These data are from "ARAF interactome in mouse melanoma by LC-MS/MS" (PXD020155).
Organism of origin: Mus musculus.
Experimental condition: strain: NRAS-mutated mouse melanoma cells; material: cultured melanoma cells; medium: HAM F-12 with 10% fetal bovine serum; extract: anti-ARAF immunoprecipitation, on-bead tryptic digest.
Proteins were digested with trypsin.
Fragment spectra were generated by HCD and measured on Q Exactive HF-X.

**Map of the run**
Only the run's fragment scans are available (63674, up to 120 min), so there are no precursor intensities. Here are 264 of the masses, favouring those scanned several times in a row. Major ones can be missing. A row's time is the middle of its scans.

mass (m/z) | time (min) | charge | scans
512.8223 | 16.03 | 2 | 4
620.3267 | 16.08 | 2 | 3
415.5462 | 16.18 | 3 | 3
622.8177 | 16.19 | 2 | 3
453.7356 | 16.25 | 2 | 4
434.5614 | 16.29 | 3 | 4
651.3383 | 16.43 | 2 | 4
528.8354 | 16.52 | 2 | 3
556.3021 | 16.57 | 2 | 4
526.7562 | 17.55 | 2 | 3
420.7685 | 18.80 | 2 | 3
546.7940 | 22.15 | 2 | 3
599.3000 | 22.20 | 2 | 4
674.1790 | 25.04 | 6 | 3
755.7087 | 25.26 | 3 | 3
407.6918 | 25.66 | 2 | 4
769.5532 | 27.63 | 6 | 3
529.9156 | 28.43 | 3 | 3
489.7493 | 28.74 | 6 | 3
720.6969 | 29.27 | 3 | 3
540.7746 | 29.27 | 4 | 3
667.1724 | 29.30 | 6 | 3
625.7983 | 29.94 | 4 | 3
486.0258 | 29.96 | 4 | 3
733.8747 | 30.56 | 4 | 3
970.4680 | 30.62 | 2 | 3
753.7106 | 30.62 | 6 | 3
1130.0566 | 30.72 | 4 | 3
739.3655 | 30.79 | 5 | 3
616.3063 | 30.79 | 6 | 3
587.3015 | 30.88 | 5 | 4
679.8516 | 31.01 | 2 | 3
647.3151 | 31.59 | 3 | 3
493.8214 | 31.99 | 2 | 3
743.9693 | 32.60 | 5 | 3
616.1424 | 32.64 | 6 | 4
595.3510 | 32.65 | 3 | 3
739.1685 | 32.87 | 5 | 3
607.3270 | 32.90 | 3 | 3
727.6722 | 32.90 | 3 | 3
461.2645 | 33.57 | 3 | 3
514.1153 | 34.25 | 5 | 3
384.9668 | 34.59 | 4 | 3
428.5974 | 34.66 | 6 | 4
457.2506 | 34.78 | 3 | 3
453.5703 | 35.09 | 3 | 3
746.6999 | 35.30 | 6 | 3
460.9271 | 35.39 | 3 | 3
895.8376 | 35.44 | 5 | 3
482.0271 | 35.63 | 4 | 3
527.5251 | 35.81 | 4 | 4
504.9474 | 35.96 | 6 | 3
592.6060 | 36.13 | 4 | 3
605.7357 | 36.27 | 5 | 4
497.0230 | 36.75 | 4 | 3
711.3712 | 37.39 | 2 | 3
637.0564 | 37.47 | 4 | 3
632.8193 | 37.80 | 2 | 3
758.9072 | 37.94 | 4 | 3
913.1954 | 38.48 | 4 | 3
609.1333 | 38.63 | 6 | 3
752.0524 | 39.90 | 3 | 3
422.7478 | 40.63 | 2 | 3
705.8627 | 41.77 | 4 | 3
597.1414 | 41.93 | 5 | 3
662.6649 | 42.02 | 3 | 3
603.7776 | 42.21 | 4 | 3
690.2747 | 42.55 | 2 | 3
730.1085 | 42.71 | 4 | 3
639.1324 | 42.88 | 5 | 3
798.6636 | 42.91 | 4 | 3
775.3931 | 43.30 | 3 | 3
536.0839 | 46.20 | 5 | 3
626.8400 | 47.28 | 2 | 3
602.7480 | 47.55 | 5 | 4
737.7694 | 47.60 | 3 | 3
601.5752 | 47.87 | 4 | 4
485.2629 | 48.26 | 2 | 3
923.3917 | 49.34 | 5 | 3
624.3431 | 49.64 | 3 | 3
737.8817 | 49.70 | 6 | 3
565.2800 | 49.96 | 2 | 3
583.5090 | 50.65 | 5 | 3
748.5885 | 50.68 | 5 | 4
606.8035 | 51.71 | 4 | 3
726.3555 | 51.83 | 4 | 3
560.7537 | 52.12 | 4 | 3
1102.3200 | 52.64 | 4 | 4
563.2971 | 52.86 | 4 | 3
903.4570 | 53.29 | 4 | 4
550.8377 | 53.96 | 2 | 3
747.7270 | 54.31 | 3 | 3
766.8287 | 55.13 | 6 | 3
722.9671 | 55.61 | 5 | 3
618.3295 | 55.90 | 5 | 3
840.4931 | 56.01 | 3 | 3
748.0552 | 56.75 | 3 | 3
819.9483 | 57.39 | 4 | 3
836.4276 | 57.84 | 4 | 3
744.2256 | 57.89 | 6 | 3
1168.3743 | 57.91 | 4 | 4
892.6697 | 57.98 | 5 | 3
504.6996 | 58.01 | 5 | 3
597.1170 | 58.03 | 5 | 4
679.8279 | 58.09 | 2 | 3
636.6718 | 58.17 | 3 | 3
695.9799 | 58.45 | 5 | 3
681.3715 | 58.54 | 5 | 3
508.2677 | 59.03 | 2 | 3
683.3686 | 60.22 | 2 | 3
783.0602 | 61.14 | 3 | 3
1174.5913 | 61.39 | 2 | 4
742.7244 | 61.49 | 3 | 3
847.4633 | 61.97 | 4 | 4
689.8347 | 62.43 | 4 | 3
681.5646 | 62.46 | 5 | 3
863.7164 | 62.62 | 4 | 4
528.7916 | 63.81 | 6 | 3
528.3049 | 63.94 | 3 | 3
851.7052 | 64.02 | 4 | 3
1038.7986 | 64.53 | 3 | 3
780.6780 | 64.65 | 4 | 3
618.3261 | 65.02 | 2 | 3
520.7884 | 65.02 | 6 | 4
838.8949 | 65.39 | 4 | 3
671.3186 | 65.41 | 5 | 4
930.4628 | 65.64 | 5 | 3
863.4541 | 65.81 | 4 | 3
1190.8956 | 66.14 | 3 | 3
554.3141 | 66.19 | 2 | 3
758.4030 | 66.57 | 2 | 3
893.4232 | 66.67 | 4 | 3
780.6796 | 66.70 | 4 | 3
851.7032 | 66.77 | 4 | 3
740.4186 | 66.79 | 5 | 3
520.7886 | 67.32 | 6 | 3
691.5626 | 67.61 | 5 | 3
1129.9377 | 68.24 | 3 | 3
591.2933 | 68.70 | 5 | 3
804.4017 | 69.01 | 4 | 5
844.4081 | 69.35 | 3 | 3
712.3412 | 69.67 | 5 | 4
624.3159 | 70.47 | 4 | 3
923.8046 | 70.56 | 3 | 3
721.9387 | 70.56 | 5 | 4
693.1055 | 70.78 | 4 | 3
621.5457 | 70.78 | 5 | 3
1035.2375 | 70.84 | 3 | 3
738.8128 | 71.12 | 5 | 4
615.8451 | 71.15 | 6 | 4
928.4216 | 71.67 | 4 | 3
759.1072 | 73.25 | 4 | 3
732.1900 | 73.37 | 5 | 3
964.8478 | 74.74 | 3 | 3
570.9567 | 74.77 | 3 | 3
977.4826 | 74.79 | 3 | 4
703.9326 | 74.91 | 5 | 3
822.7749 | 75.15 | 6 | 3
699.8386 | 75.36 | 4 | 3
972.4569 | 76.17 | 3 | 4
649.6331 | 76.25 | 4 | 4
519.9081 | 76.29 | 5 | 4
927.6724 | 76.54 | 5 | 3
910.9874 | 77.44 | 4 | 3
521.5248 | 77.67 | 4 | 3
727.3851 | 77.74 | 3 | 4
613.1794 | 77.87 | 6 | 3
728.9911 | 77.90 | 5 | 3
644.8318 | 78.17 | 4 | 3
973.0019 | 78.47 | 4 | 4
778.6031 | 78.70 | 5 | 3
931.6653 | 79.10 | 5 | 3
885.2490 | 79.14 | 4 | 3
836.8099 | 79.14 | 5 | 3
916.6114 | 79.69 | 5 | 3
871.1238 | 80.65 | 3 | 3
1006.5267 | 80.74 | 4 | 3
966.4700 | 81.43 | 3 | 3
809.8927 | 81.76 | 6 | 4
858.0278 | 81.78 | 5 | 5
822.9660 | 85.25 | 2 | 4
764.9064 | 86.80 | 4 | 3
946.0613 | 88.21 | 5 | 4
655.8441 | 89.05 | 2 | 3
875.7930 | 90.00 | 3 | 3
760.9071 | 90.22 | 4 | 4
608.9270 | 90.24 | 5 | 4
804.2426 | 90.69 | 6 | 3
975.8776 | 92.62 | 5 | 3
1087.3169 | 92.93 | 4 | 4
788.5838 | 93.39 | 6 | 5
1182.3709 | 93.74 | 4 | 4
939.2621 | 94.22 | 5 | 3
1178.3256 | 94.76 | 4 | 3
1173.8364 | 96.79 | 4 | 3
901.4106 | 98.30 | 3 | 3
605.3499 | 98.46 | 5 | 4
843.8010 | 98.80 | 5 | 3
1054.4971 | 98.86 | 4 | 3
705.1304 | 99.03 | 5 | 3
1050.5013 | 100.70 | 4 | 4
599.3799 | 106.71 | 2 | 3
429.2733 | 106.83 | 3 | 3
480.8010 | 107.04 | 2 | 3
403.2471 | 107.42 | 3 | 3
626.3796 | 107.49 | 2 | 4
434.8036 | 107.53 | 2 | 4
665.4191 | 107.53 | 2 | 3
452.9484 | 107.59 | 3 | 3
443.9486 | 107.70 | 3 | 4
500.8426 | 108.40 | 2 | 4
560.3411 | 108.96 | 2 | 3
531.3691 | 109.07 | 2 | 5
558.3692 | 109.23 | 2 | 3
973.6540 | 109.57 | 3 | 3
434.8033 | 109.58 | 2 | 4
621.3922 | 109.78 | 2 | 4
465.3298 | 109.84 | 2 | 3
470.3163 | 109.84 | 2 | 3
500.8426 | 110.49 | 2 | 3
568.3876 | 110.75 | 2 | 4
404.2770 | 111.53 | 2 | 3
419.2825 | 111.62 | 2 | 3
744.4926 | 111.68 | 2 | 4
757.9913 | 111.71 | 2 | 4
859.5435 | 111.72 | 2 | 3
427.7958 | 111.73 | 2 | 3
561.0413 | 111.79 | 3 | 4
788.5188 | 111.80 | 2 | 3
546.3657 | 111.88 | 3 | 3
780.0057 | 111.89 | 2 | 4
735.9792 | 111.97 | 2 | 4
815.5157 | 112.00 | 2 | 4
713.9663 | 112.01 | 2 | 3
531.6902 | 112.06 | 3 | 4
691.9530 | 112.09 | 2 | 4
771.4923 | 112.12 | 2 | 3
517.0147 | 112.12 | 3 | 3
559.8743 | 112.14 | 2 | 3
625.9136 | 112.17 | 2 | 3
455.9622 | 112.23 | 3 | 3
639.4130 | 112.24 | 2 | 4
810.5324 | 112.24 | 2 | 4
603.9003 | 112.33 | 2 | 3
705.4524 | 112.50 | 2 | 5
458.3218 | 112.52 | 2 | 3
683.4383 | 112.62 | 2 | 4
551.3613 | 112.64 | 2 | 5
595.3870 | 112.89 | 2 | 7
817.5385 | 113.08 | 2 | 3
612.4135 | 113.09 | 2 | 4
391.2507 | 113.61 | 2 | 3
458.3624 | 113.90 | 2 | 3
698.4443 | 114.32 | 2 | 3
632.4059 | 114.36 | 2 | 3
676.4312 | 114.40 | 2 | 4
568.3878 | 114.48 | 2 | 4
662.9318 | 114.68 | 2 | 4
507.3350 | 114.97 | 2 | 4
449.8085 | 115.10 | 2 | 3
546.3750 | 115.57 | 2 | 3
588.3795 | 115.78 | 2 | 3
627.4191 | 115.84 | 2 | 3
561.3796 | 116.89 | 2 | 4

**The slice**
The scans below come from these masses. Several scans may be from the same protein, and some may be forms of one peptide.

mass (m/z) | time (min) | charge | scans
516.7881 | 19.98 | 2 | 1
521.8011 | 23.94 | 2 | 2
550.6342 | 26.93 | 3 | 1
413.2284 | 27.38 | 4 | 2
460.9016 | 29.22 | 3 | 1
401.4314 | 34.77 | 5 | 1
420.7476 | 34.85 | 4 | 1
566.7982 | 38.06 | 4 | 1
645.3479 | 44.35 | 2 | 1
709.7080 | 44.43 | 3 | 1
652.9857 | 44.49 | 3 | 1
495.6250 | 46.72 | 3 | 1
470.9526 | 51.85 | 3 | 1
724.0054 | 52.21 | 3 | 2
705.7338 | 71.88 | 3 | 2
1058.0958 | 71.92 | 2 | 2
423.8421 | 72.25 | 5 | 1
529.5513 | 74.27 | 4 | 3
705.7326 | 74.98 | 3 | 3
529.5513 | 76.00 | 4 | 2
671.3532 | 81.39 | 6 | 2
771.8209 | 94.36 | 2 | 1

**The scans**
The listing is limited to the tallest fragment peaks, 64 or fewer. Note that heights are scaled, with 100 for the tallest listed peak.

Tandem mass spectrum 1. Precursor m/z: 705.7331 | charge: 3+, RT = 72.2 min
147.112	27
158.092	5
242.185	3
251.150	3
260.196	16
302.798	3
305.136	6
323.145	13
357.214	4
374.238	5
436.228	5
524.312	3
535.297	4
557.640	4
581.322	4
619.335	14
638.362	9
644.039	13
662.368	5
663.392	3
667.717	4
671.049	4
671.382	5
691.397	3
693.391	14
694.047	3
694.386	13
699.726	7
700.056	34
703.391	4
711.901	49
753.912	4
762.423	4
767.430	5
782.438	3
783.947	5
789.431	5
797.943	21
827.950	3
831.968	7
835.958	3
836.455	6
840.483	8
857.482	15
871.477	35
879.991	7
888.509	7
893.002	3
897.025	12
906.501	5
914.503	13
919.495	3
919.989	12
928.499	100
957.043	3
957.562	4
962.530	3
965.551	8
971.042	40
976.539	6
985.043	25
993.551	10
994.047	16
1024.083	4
Peptide: NAHLVSLRRFLDTAFNLK
Match confidence: 99%
Assignments: 147.112 y1; 158.092 a2; 242.185 y2-H2O; 251.150 internal HL; 260.196 y2; 305.136 b3-H2O; 323.145 b3; 357.214 y3-NH3; 374.238 y3; 436.228 b4; 524.312 b9^2; 535.297 b5; 644.039 y16^3; 667.717 y17^3; 693.391 y6; 699.726 precursor-H2O^3; 700.056 precursor-NH3^3; 703.391 b12-NH3^2; 711.901 b12^2; 753.912 b13-NH3^2; 762.423 b13^2; 782.438 y13-NH3^2; 789.431 b14-NH3^2; 797.943 b14^2; 831.968 y14-NH3^2; 840.483 y14^2; 871.477 b15^2; 888.509 y15-NH3^2; 897.025 y15^2; 919.495 b16-H2O^2; 919.989 b16-NH3^2; 928.499 b16^2; 957.043 y16-NH3^2; 965.551 y16^2; 985.043 b17^2

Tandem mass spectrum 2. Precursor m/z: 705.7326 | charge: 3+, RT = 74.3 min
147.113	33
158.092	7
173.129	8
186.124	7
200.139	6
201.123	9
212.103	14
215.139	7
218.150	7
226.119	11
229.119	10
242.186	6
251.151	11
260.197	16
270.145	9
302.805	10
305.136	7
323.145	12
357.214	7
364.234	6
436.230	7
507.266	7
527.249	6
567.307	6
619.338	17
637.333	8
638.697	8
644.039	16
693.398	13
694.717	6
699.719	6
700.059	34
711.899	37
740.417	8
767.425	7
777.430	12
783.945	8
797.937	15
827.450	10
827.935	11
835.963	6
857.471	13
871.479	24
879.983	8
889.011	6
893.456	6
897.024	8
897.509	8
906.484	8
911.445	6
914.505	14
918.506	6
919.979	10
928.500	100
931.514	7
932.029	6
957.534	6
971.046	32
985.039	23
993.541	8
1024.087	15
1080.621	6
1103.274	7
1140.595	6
Same precursor as scan 1, but 2 min later. Recurring here: scan 1's b15^2, b16^2, b17^2, y1, y2, y6, y15^2 and y16^3.
Peptide: NAHLVSLRRFLDTAFNLK
Match confidence: 90%
Assignments: 147.113 y1; 158.092 a2; 173.129 internal SL-CO; 201.123 internal SL; 229.119 internal LD; 242.186 y2-H2O; 251.151 internal HL; 260.197 y2; 305.136 b3-H2O; 323.145 b3; 357.214 y3-NH3; 436.230 b4; 644.039 y16^3; 693.398 y6; 699.719 precursor-H2O^3; 700.059 precursor-NH3^3; 711.899 b12^2; 797.937 b14^2; 871.479 b15^2; 897.024 y15^2; 919.979 b16-NH3^2; 928.500 b16^2; 985.039 b17^2

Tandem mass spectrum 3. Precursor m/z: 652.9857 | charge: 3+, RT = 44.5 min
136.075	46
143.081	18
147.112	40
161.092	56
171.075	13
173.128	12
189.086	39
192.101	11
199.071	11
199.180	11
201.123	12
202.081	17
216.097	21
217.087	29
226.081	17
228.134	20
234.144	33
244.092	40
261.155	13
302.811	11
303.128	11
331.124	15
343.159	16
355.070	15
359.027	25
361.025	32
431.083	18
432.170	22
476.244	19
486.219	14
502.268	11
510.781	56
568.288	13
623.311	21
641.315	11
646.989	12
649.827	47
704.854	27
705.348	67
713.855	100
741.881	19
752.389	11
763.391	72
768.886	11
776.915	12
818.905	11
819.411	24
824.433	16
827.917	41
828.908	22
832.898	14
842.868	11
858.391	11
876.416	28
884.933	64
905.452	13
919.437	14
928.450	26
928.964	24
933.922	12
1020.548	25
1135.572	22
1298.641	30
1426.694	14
Peptide: TSNEVQYDQRLFNQSK
Match confidence: 99%
Assignments: 136.075 imm. Y; 147.112 y1; 161.092 a2; 171.075 b2-H2O; 189.086 b2; 202.081 internal SN; 216.097 internal QS; 226.081 internal NE-H2O; 228.134 internal VQ; 234.144 y2; 244.092 internal NE; 303.128 b3; 331.124 internal SNE; 343.159 internal NEV; 432.170 b4; 476.244 y4; 502.268 y8-NH3^2; 510.781 y8^2; 568.288 y9^2; 623.311 y5; 641.315 y10-NH3^2; 646.989 precursor-H2O^3; 649.827 y10^2; 704.854 y11-H2O^2; 705.348 y11-NH3^2; 713.855 y11^2; 763.391 y12^2; 818.905 y13-H2O^2; 827.917 y13^2; 876.416 y14-NH3^2; 884.933 y14^2; 919.437 y15-H2O^2; 928.450 y15^2; 1020.548 y8; 1135.572 y9; 1298.641 y10; 1426.694 y11

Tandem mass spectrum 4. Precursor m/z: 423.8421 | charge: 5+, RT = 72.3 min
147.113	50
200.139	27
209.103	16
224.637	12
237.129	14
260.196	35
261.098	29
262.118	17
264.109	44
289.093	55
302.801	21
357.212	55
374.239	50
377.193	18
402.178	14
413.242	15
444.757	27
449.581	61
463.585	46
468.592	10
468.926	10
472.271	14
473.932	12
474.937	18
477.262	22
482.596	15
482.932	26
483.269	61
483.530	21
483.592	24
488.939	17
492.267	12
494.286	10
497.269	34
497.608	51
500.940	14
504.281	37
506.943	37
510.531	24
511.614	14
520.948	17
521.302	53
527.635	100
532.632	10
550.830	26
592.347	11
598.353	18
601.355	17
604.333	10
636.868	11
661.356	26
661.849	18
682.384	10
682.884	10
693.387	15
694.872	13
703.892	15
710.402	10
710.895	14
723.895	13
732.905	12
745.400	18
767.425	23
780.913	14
The same neutral mass as scan 2, at another charge, but 2 min earlier. Shared peaks include scan 2's y1, y2 and y6.
Peptide: NAHLVSLRRFLDTAFNLK
Match confidence: 90%
Assignments: 147.113 y1; 260.196 y2; 357.212 y3-NH3; 374.239 y3; 474.937 b12^3; 504.281 y4-NH3; 521.302 y4; 527.635 y13^3; 592.347 y5; 598.353 y15^3; 604.333 y10-NH3^2; 682.384 y11-NH3^2; 682.884 y11-NH3^2 iso1; 693.387 y6

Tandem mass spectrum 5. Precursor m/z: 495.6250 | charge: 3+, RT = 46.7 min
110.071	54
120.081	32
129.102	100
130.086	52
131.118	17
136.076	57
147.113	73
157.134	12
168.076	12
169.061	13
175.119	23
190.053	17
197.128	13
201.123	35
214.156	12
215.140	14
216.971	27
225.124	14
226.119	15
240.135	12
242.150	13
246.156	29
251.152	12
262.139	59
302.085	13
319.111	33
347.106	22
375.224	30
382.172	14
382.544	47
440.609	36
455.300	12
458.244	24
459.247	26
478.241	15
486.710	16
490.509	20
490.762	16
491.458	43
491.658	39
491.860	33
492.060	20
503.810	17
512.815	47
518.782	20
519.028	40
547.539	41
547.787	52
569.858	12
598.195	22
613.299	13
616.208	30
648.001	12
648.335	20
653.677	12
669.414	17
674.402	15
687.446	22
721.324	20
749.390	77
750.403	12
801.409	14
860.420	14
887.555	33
Peptide: M[Oxidation]SLIHSIATRVIK
Match confidence: 90%
Assignments: 110.071 imm. H; 129.102 y1-H2O; 130.086 y1-NH3; 147.113 y1; 503.810 y9-H2O^2; 512.815 y9^2; 669.414 y12^2; 687.446 y6; 887.555 y8

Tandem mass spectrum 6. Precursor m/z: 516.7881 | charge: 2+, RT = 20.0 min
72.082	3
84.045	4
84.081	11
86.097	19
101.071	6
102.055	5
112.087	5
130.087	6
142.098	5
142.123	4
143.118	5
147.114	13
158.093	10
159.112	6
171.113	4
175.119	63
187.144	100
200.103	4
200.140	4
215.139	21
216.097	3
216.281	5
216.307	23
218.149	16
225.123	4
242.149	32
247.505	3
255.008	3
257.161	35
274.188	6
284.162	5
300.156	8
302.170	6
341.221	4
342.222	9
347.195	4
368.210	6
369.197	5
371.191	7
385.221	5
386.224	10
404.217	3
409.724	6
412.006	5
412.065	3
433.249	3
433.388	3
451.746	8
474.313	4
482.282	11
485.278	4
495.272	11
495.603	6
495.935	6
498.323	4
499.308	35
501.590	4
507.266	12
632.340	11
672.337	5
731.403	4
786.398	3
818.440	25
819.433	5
Peptide: TISVDGNKAK
Match confidence: 99%
Assignments: 72.082 imm. V; 84.081 imm. K-NH3; 86.097 imm. L/I; 130.087 y1-NH3; 147.114 y1; 187.144 a2; 200.140 y2-H2O; 215.139 b2; 218.149 y2; 284.162 b3-H2O; 302.170 b3; 409.724 y8^2; 632.340 y6; 731.403 y7; 818.440 y8

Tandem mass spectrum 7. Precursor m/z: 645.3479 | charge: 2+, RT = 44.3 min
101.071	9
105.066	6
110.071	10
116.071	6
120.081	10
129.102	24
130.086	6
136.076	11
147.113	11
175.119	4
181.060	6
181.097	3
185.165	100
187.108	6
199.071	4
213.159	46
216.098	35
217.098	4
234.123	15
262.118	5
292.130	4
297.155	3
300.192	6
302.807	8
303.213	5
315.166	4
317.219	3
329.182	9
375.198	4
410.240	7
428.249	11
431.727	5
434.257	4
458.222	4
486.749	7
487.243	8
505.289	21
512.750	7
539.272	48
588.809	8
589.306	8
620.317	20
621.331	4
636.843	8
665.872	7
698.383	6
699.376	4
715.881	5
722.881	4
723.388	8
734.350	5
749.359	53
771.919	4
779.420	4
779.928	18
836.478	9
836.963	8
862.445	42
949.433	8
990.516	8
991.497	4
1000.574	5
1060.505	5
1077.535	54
Peptide: LVSQIEDAMRK
Match confidence: 99%
Assignments: 101.071 imm. Q; 129.102 y1-H2O; 130.086 y1-NH3; 147.113 y1; 185.165 a2; 187.108 internal VS; 213.159 b2; 216.098 internal SQ; 297.155 internal VSQ-H2O; 300.192 b3; 303.213 y2; 315.166 internal VSQ; 329.182 internal SQI; 410.240 b4-H2O; 428.249 b4; 431.727 y7^2; 434.257 y3; 458.222 internal SQIE; 486.749 y8-H2O^2; 487.243 y8-NH3^2; 505.289 y4; 539.272 y9^2; 588.809 y10^2; 589.306 y10^2 iso1; 620.317 y5; 636.843 precursor-NH3^2; 749.359 y6; 862.445 y7; 990.516 y8; 1060.505 y9-NH3; 1077.535 y9

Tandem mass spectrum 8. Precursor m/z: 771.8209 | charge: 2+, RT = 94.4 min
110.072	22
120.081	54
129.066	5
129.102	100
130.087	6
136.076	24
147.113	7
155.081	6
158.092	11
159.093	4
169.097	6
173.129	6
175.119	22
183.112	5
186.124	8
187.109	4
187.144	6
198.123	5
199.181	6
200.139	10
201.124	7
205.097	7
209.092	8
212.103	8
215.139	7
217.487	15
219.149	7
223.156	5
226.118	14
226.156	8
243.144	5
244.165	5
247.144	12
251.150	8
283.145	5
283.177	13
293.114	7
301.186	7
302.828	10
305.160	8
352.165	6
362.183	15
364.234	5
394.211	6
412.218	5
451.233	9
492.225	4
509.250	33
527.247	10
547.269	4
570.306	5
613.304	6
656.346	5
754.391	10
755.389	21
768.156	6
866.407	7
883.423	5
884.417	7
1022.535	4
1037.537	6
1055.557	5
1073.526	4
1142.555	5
Peptide: unassigned

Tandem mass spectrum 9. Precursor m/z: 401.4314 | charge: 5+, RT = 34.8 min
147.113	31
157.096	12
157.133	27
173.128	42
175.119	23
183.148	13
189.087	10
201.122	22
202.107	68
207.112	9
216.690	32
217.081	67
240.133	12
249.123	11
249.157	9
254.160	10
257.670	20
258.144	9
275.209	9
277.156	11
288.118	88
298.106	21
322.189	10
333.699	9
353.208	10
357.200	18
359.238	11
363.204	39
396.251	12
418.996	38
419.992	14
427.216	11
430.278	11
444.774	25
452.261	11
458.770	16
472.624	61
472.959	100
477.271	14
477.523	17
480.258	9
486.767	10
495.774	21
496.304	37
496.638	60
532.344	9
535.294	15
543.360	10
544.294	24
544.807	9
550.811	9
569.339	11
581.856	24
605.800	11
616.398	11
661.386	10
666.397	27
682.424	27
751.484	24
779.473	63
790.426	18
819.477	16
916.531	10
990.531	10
Peptide: no peptide assigned

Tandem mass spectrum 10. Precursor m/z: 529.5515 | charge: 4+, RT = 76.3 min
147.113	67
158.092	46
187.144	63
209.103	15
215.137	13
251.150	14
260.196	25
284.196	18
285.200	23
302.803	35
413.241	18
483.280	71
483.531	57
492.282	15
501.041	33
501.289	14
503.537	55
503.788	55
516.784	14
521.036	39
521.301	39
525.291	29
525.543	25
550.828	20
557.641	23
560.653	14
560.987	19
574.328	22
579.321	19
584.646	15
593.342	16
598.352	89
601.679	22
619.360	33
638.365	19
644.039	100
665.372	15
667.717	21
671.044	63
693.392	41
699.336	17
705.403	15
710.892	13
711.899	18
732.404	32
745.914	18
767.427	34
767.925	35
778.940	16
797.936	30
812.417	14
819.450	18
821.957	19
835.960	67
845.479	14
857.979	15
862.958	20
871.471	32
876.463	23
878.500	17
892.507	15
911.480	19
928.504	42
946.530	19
The same neutral mass as scan 1, in a different charge state, but 4 min later. The peaks in common include scan 1's b14^2, b15^2, b16^2, y1, y2, y6, y16^3 and y17^3.
Peptide: NAHLVSLRRFLDTAFNLK
Match confidence: 99%
Assignments: 147.113 y1; 158.092 a2; 260.196 y2; 483.280 y16^4; 483.531 y16^4 iso1; 501.041 y17^4; 501.289 y17^4 iso1; 521.301 y4; 525.291 precursor-NH3^4; 525.543 precursor-NH3^4 iso1; 560.653 y14^3; 560.987 y14^3 iso1; 598.352 y15^3; 644.039 y16^3; 667.717 y17^3; 693.392 y6; 711.899 b12^2; 797.936 b14^2; 862.958 b15-NH3^2; 871.471 b15^2; 928.504 b16^2

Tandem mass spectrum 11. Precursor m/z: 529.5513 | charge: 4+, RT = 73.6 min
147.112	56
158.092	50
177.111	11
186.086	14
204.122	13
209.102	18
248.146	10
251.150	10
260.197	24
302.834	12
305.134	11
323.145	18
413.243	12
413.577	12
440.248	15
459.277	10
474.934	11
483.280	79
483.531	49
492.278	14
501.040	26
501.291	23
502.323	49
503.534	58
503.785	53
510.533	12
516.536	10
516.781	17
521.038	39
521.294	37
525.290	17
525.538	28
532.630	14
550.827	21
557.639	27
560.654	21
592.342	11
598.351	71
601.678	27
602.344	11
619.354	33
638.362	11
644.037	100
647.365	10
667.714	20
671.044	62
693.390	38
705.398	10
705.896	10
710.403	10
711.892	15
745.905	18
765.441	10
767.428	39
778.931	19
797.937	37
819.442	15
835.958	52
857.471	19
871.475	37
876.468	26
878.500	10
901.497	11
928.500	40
Same neutral mass as scan 2, in a different charge state. The peaks in common include scan 2's b12^2, b14^2, b15^2, b16^2, y1, y2, y6 and y16^3.
Peptide: NAHLVSLRRFLDTAFNLK
Match confidence: 99%
Assignments: 147.112 y1; 158.092 a2; 186.086 b2; 260.197 y2; 305.134 b3-H2O; 323.145 b3; 474.934 b12^3; 483.280 y16^4; 483.531 y16^4 iso1; 501.040 y17^4; 501.291 y17^4 iso1; 525.290 precursor-NH3^4; 525.538 precursor-NH3^4 iso1; 560.654 y14^3; 592.342 y5; 598.351 y15^3; 644.037 y16^3; 667.714 y17^3; 693.390 y6; 711.892 b12^2; 797.937 b14^2; 871.475 b15^2; 928.500 b16^2

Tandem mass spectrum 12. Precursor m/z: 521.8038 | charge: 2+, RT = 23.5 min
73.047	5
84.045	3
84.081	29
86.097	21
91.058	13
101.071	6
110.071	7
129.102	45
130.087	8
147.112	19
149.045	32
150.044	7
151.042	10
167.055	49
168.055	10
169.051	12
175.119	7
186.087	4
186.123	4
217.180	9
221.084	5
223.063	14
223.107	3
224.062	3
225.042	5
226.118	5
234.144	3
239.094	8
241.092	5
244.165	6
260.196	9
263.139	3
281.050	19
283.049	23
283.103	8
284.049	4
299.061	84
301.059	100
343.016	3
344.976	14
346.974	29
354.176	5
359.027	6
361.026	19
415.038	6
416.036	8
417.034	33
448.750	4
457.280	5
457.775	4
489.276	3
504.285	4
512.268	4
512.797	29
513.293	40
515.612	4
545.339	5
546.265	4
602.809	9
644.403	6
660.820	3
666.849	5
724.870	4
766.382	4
Peptide: QGNVVRELK
Match confidence: 99%
Assignments: 84.045 imm. E-H2O; 84.081 imm. K-NH3; 86.097 imm. L/I; 101.071 a1; 129.102 y1-H2O; 130.087 y1-NH3; 147.112 y1; 186.087 b2; 260.196 y2; 283.103 b3-NH3; 448.750 b8^2; 457.775 y8^2; 512.797 precursor-H2O^2; 513.293 precursor-NH3^2; 545.339 y4; 644.403 y5; 766.382 b7-NH3

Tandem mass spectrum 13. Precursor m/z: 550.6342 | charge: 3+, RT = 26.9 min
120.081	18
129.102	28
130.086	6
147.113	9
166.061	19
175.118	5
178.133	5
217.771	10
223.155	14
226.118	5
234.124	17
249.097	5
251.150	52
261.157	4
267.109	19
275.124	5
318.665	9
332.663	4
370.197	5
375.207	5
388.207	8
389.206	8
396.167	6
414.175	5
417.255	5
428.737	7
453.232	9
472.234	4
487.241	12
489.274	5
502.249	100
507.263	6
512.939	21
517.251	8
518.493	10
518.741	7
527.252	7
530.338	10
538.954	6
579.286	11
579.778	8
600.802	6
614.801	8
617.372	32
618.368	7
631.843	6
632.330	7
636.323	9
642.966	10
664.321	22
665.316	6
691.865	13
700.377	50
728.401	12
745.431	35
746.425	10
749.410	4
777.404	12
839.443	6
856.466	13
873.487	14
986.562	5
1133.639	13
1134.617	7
Peptide: LHHEFLQQSLRNK
Match confidence: 99%
Assignments: 120.081 imm. F; 129.102 y1-H2O; 130.086 y1-NH3; 147.113 y1; 223.155 a2; 249.097 internal HE-H2O; 251.150 b2; 261.157 y2; 267.109 internal HE; 275.124 internal HH; 332.663 b5^2; 370.197 b3-H2O; 388.207 b3; 389.206 b6^2; 396.167 internal HEF-H2O; 414.175 internal HEF; 417.255 y3; 428.737 y7-NH3^2; 453.232 b7^2; 512.939 y12^3; 517.251 b4; 530.338 y4; 617.372 y5; 631.843 y10^2; 636.323 a5; 664.321 b5; 691.865 y11-NH3^2; 700.377 y11^2; 728.401 y6-NH3; 745.431 y6; 749.410 a6; 777.404 b6; 856.466 y7-NH3; 873.487 y7; 986.562 y8; 1133.639 y9

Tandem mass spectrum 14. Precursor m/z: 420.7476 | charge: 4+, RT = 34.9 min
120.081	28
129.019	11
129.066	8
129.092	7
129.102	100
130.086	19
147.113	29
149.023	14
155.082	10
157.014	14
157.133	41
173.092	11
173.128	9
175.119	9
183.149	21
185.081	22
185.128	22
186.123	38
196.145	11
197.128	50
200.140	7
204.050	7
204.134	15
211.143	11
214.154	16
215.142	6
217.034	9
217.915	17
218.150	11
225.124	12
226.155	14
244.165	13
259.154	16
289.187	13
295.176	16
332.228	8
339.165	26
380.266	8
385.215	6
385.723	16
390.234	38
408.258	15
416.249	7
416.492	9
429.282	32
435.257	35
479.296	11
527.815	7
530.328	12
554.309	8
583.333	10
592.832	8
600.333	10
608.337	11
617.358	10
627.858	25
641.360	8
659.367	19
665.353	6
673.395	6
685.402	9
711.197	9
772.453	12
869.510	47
Peptide: QLALAEGKPIETPKGK
Match confidence: 99%
Assignments: 129.102 y1-H2O; 130.086 y1-NH3; 147.113 y1; 186.123 y2-H2O; 204.134 y2; 214.154 a2; 215.142 y4^2; 225.124 b2-NH3; 295.176 b3-H2O; 332.228 y3; 408.258 b4-H2O; 416.249 precursor-H2O^4; 416.492 precursor-NH3^4; 429.282 y4; 435.257 y8^2; 479.296 b5-H2O; 527.815 y10^2; 530.328 y5; 583.333 y11-H2O^2; 608.337 b6-H2O; 627.858 y12^2; 641.360 y6-H2O; 659.367 y6; 665.353 b7-H2O; 772.453 y7; 869.510 y8

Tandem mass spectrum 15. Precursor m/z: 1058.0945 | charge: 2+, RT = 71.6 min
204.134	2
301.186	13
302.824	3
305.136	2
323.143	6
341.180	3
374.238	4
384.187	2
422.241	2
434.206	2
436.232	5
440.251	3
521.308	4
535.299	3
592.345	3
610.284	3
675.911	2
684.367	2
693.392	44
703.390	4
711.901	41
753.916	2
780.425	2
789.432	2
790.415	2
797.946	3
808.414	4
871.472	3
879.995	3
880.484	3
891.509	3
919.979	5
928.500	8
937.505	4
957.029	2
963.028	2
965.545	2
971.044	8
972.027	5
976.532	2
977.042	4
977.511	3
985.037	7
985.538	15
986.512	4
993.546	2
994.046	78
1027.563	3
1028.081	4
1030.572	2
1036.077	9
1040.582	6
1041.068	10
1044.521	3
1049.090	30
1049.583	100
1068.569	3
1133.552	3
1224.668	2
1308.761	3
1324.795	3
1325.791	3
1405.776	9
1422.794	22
The same neutral mass as scan 4, in a different charge state. Shared peaks include that scan's y3, y4, y5 and y6.
Peptide: NAHLVSLRRFLDTAFNLK
Match confidence: 99%
Assignments: 305.136 b3-H2O; 323.143 b3; 374.238 y3; 434.206 internal TAFN; 436.232 b4; 521.308 y4; 535.299 b5; 592.345 y5; 693.392 y6; 703.390 b12-NH3^2; 711.901 b12^2; 753.916 b13-NH3^2; 789.432 b14-NH3^2; 790.415 y7-H2O; 797.946 b14^2; 808.414 y7; 871.472 b15^2; 891.509 b8; 919.979 b16-NH3^2; 928.500 b16^2; 957.029 y16-NH3^2; 965.545 y16^2; 976.532 b17-NH3^2; 977.042 b17-NH3^2 iso1; 985.037 b17^2; 985.538 b17^2 iso1; 1030.572 b9-NH3; 1049.090 precursor-H2O^2; 1049.583 precursor-NH3^2; 1068.569 y9; 1224.668 y10; 1405.776 b12-NH3; 1422.794 b12

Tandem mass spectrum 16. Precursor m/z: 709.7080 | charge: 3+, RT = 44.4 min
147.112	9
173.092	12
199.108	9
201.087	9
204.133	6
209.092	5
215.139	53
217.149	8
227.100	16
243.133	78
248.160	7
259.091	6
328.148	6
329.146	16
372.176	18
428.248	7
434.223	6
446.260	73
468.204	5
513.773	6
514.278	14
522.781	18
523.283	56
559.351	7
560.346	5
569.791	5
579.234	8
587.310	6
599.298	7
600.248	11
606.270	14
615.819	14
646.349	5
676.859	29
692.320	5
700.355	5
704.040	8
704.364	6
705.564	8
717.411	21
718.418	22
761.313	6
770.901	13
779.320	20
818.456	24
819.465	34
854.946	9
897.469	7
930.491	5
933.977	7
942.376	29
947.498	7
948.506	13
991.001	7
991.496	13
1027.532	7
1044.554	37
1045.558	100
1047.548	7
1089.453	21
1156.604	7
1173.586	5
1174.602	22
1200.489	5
Peptide: SRPIWYVGRDPAAAPATGNK
Match confidence: 60%
Assignments: 147.112 y1; 587.310 y6; 615.819 b10^2; 770.901 b14^2; 854.946 b16^2; 897.469 y10; 933.977 b18^2; 991.001 b19^2; 991.496 b19^2 iso1

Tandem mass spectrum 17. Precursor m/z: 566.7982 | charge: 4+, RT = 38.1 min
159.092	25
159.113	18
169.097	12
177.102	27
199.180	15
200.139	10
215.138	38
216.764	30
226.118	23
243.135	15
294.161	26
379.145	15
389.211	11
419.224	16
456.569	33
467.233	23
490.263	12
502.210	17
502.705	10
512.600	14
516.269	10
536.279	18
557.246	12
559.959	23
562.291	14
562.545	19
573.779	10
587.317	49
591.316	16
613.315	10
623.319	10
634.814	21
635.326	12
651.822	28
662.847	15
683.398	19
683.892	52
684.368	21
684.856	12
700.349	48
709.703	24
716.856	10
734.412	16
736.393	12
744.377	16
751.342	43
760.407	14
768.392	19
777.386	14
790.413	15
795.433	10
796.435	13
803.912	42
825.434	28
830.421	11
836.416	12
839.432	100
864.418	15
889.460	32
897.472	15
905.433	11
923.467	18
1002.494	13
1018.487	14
Peptide: HSRPIWYVGRDPAAAPATGNK
Match confidence: 99%
Assignments: 159.092 imm. W; 169.097 internal PA; 294.161 y6^2; 389.211 b6^2; 419.224 y4; 456.569 b11^3; 490.263 y5; 512.600 b13^3; 536.279 b14^3; 559.959 b15^3; 562.291 precursor-H2O^4; 562.545 precursor-NH3^4; 587.317 y6; 613.315 y13^2; 662.847 y14^2; 709.703 y20^3; 744.377 y15^2; 768.392 b13^2; 803.912 b14^2; 830.421 b15-H2O^2; 839.432 b15^2; 897.472 y10; 923.467 b17^2; 1002.494 b19^2

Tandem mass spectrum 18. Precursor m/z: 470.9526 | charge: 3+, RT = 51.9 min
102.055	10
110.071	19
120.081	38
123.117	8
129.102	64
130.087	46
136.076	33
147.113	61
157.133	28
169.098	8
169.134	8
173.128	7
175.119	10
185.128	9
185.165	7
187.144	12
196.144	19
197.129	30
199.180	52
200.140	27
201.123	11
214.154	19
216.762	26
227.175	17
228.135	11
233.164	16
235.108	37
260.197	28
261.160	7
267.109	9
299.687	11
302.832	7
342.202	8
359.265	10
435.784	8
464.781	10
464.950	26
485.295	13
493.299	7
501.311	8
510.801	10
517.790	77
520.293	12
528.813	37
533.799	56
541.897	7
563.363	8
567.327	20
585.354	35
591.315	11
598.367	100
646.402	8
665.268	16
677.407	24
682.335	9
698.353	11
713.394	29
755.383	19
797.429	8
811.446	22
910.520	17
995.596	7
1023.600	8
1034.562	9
Peptide: QLIQRLNADVLK
Match confidence: 99%
Assignments: 129.102 y1-H2O; 130.087 y1-NH3; 147.113 y1; 214.154 a2; 260.197 y2; 359.265 y3; 464.781 y8^2; 464.950 precursor-H2O^3; 517.790 b9-H2O^2; 520.293 y9-NH3^2; 528.813 y9^2; 567.327 b10-H2O^2; 585.354 y10^2

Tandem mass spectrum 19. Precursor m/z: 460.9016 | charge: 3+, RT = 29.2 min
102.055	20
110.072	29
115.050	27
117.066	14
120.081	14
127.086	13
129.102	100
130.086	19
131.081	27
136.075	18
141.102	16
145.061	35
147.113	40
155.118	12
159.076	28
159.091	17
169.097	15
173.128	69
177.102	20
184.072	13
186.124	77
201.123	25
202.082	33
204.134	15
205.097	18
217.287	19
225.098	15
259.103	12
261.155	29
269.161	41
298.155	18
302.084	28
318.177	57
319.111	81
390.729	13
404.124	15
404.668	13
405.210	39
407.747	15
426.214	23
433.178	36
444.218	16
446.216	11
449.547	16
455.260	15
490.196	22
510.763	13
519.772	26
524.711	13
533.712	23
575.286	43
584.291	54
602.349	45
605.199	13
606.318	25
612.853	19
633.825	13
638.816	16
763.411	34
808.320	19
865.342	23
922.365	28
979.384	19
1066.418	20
Peptide: NVEEEYRKWK
Match confidence: 99%
Assignments: 102.055 imm. E; 129.102 y1-H2O; 130.086 y1-NH3; 136.075 imm. Y; 147.113 y1; 159.091 imm. W; 186.124 a2; 390.729 y5^2; 510.763 y7-H2O^2; 519.772 y7^2; 575.286 y8-H2O^2; 584.291 y8^2; 633.825 y9^2

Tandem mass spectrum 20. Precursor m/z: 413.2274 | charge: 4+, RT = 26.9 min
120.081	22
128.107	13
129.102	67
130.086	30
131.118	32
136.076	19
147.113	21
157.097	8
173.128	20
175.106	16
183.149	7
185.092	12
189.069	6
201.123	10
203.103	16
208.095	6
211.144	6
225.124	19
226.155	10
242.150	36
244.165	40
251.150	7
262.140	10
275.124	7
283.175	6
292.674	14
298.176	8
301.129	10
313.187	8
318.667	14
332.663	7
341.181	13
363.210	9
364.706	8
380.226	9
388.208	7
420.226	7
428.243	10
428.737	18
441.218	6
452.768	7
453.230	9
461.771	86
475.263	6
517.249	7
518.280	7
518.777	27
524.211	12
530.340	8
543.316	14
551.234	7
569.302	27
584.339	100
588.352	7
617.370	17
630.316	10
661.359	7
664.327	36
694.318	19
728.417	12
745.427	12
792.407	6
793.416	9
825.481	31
Same neutral mass as scan 13, in a different charge state and at about the same time. Recurring here: that scan's b3, b4, b5^2, b7^2, y1, y4, y5 and y6.
Peptide: LHHEFLQQSLRNK
Match confidence: 99%
Assignments: 120.081 imm. F; 129.102 y1-H2O; 130.086 y1-NH3; 147.113 y1; 251.150 b2; 332.663 b5^2; 364.706 y6-NH3^2; 388.208 b3; 428.243 y7-H2O^2; 428.737 y7-NH3^2; 453.230 b7^2; 517.249 b4; 530.340 y4; 551.234 internal HHEF; 617.370 y5; 745.427 y6

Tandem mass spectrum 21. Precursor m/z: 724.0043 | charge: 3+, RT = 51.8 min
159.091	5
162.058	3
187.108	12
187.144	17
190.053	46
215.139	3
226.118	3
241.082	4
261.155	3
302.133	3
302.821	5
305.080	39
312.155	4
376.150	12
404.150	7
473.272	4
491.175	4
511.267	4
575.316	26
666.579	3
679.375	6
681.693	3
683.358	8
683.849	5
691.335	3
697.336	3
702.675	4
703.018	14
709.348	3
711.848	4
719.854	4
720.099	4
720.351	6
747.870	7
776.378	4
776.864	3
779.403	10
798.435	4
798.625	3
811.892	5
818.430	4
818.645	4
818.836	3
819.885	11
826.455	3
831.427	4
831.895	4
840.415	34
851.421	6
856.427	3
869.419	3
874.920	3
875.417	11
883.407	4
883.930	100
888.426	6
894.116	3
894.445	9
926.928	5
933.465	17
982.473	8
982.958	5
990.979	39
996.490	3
Peptide: [Acetyl]-M[Oxidation]DVSGQETDWRSAAFRQK
Match confidence: 90%
Assignments: 159.091 imm. W; 162.058 a1; 187.108 internal VS; 190.053 b1; 241.082 b2-CH4SO; 302.133 internal DVS; 305.080 b2; 376.150 a3; 404.150 b3; 473.272 y8-H2O^2; 491.175 b4; 575.316 y9^2; 683.358 y11^2; 702.675 precursor-CH4SO^3; 747.870 y12^2; 831.895 y14-NH3^2; 840.415 y14^2; 874.920 y15-H2O^2; 875.417 y15-NH3^2; 883.930 y15^2; 933.465 y16^2; 982.473 y17-NH3^2; 990.979 y17^2

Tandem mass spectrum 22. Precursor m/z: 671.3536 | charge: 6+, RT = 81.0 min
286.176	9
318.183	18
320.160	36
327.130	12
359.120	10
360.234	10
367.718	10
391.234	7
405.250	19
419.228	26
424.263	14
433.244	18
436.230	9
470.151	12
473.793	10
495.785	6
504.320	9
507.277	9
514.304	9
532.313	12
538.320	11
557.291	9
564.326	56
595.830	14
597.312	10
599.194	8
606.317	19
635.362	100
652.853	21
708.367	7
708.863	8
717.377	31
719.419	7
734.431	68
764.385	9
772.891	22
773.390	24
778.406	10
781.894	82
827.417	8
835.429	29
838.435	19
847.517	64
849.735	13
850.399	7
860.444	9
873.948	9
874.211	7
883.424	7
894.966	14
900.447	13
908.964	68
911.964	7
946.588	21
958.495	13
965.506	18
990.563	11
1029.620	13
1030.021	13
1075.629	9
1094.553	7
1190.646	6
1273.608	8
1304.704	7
Peptide: unassigned

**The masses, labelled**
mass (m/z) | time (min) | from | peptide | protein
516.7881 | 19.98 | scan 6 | TISVDGNKAK | Rab18
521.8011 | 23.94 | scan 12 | QGNVVRELK | Mars1
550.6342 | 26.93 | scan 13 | LHHEFLQQSLRNK | Med23
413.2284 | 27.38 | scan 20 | LHHEFLQQSLRNK | Med23
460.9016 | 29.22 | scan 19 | NVEEEYRKWK | Med23
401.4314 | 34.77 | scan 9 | unlabelled | -
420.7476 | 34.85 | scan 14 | QLALAEGKPIETPKGK | Mars1
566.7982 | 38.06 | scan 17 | HSRPIWYVGRDPAAAPATGNK | Ogdhl
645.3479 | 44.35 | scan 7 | LVSQIEDAMRK | Med15
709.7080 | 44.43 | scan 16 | SRPIWYVGRDPAAAPATGNK (uncertain) | Ogdhl, if the peptide is right
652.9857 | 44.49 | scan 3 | TSNEVQYDQRLFNQSK | Snw1
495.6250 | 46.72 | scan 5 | M[Oxidation]SLIHSIATRVIK | Med23
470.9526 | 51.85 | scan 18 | QLIQRLNADVLK | Gapvd1
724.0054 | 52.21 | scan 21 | [Acetyl]-M[Oxidation]DVSGQETDWRSAAFRQK | Med15
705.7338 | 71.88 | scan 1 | NAHLVSLRRFLDTAFNLK | Ogdhl
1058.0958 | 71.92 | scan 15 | NAHLVSLRRFLDTAFNLK | Ogdhl
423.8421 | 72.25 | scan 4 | NAHLVSLRRFLDTAFNLK | Ogdhl
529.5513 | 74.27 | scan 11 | NAHLVSLRRFLDTAFNLK | Ogdhl
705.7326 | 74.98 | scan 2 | NAHLVSLRRFLDTAFNLK | Ogdhl
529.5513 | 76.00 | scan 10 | NAHLVSLRRFLDTAFNLK | Ogdhl
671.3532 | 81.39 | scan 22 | unlabelled | -
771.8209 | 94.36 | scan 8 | unlabelled | -

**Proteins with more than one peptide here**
- Scans 1, 2, 4, 10, 11, 15 and 17: 2 peptides of 2-oxoglutarate dehydrogenase-like, mitochondrial (Ogdhl, E9Q7L0). These scans cover residues 984-1022 of its 1029 residues. Scan 16 may belong here too.
- Scans 5, 13, 19 and 20: 3 peptides of Mediator of RNA polymerase II transcription subunit 23 (Med23, Q80YQ2). These scans cover residues 453-465, 537-549 and 759-768 of its 1367 residues.
- Scans 7 and 21: 2 peptides of Mediator of RNA polymerase II transcription subunit 15 (Med15, Q924H2). These scans cover residues 1-29 of its 789 residues.
- Scans 12 and 14: 2 peptides of Methionine--tRNA ligase, cytoplasmic (Mars1, Q68FL6). These scans cover residues 854-862 and 884-899 of its 902 residues.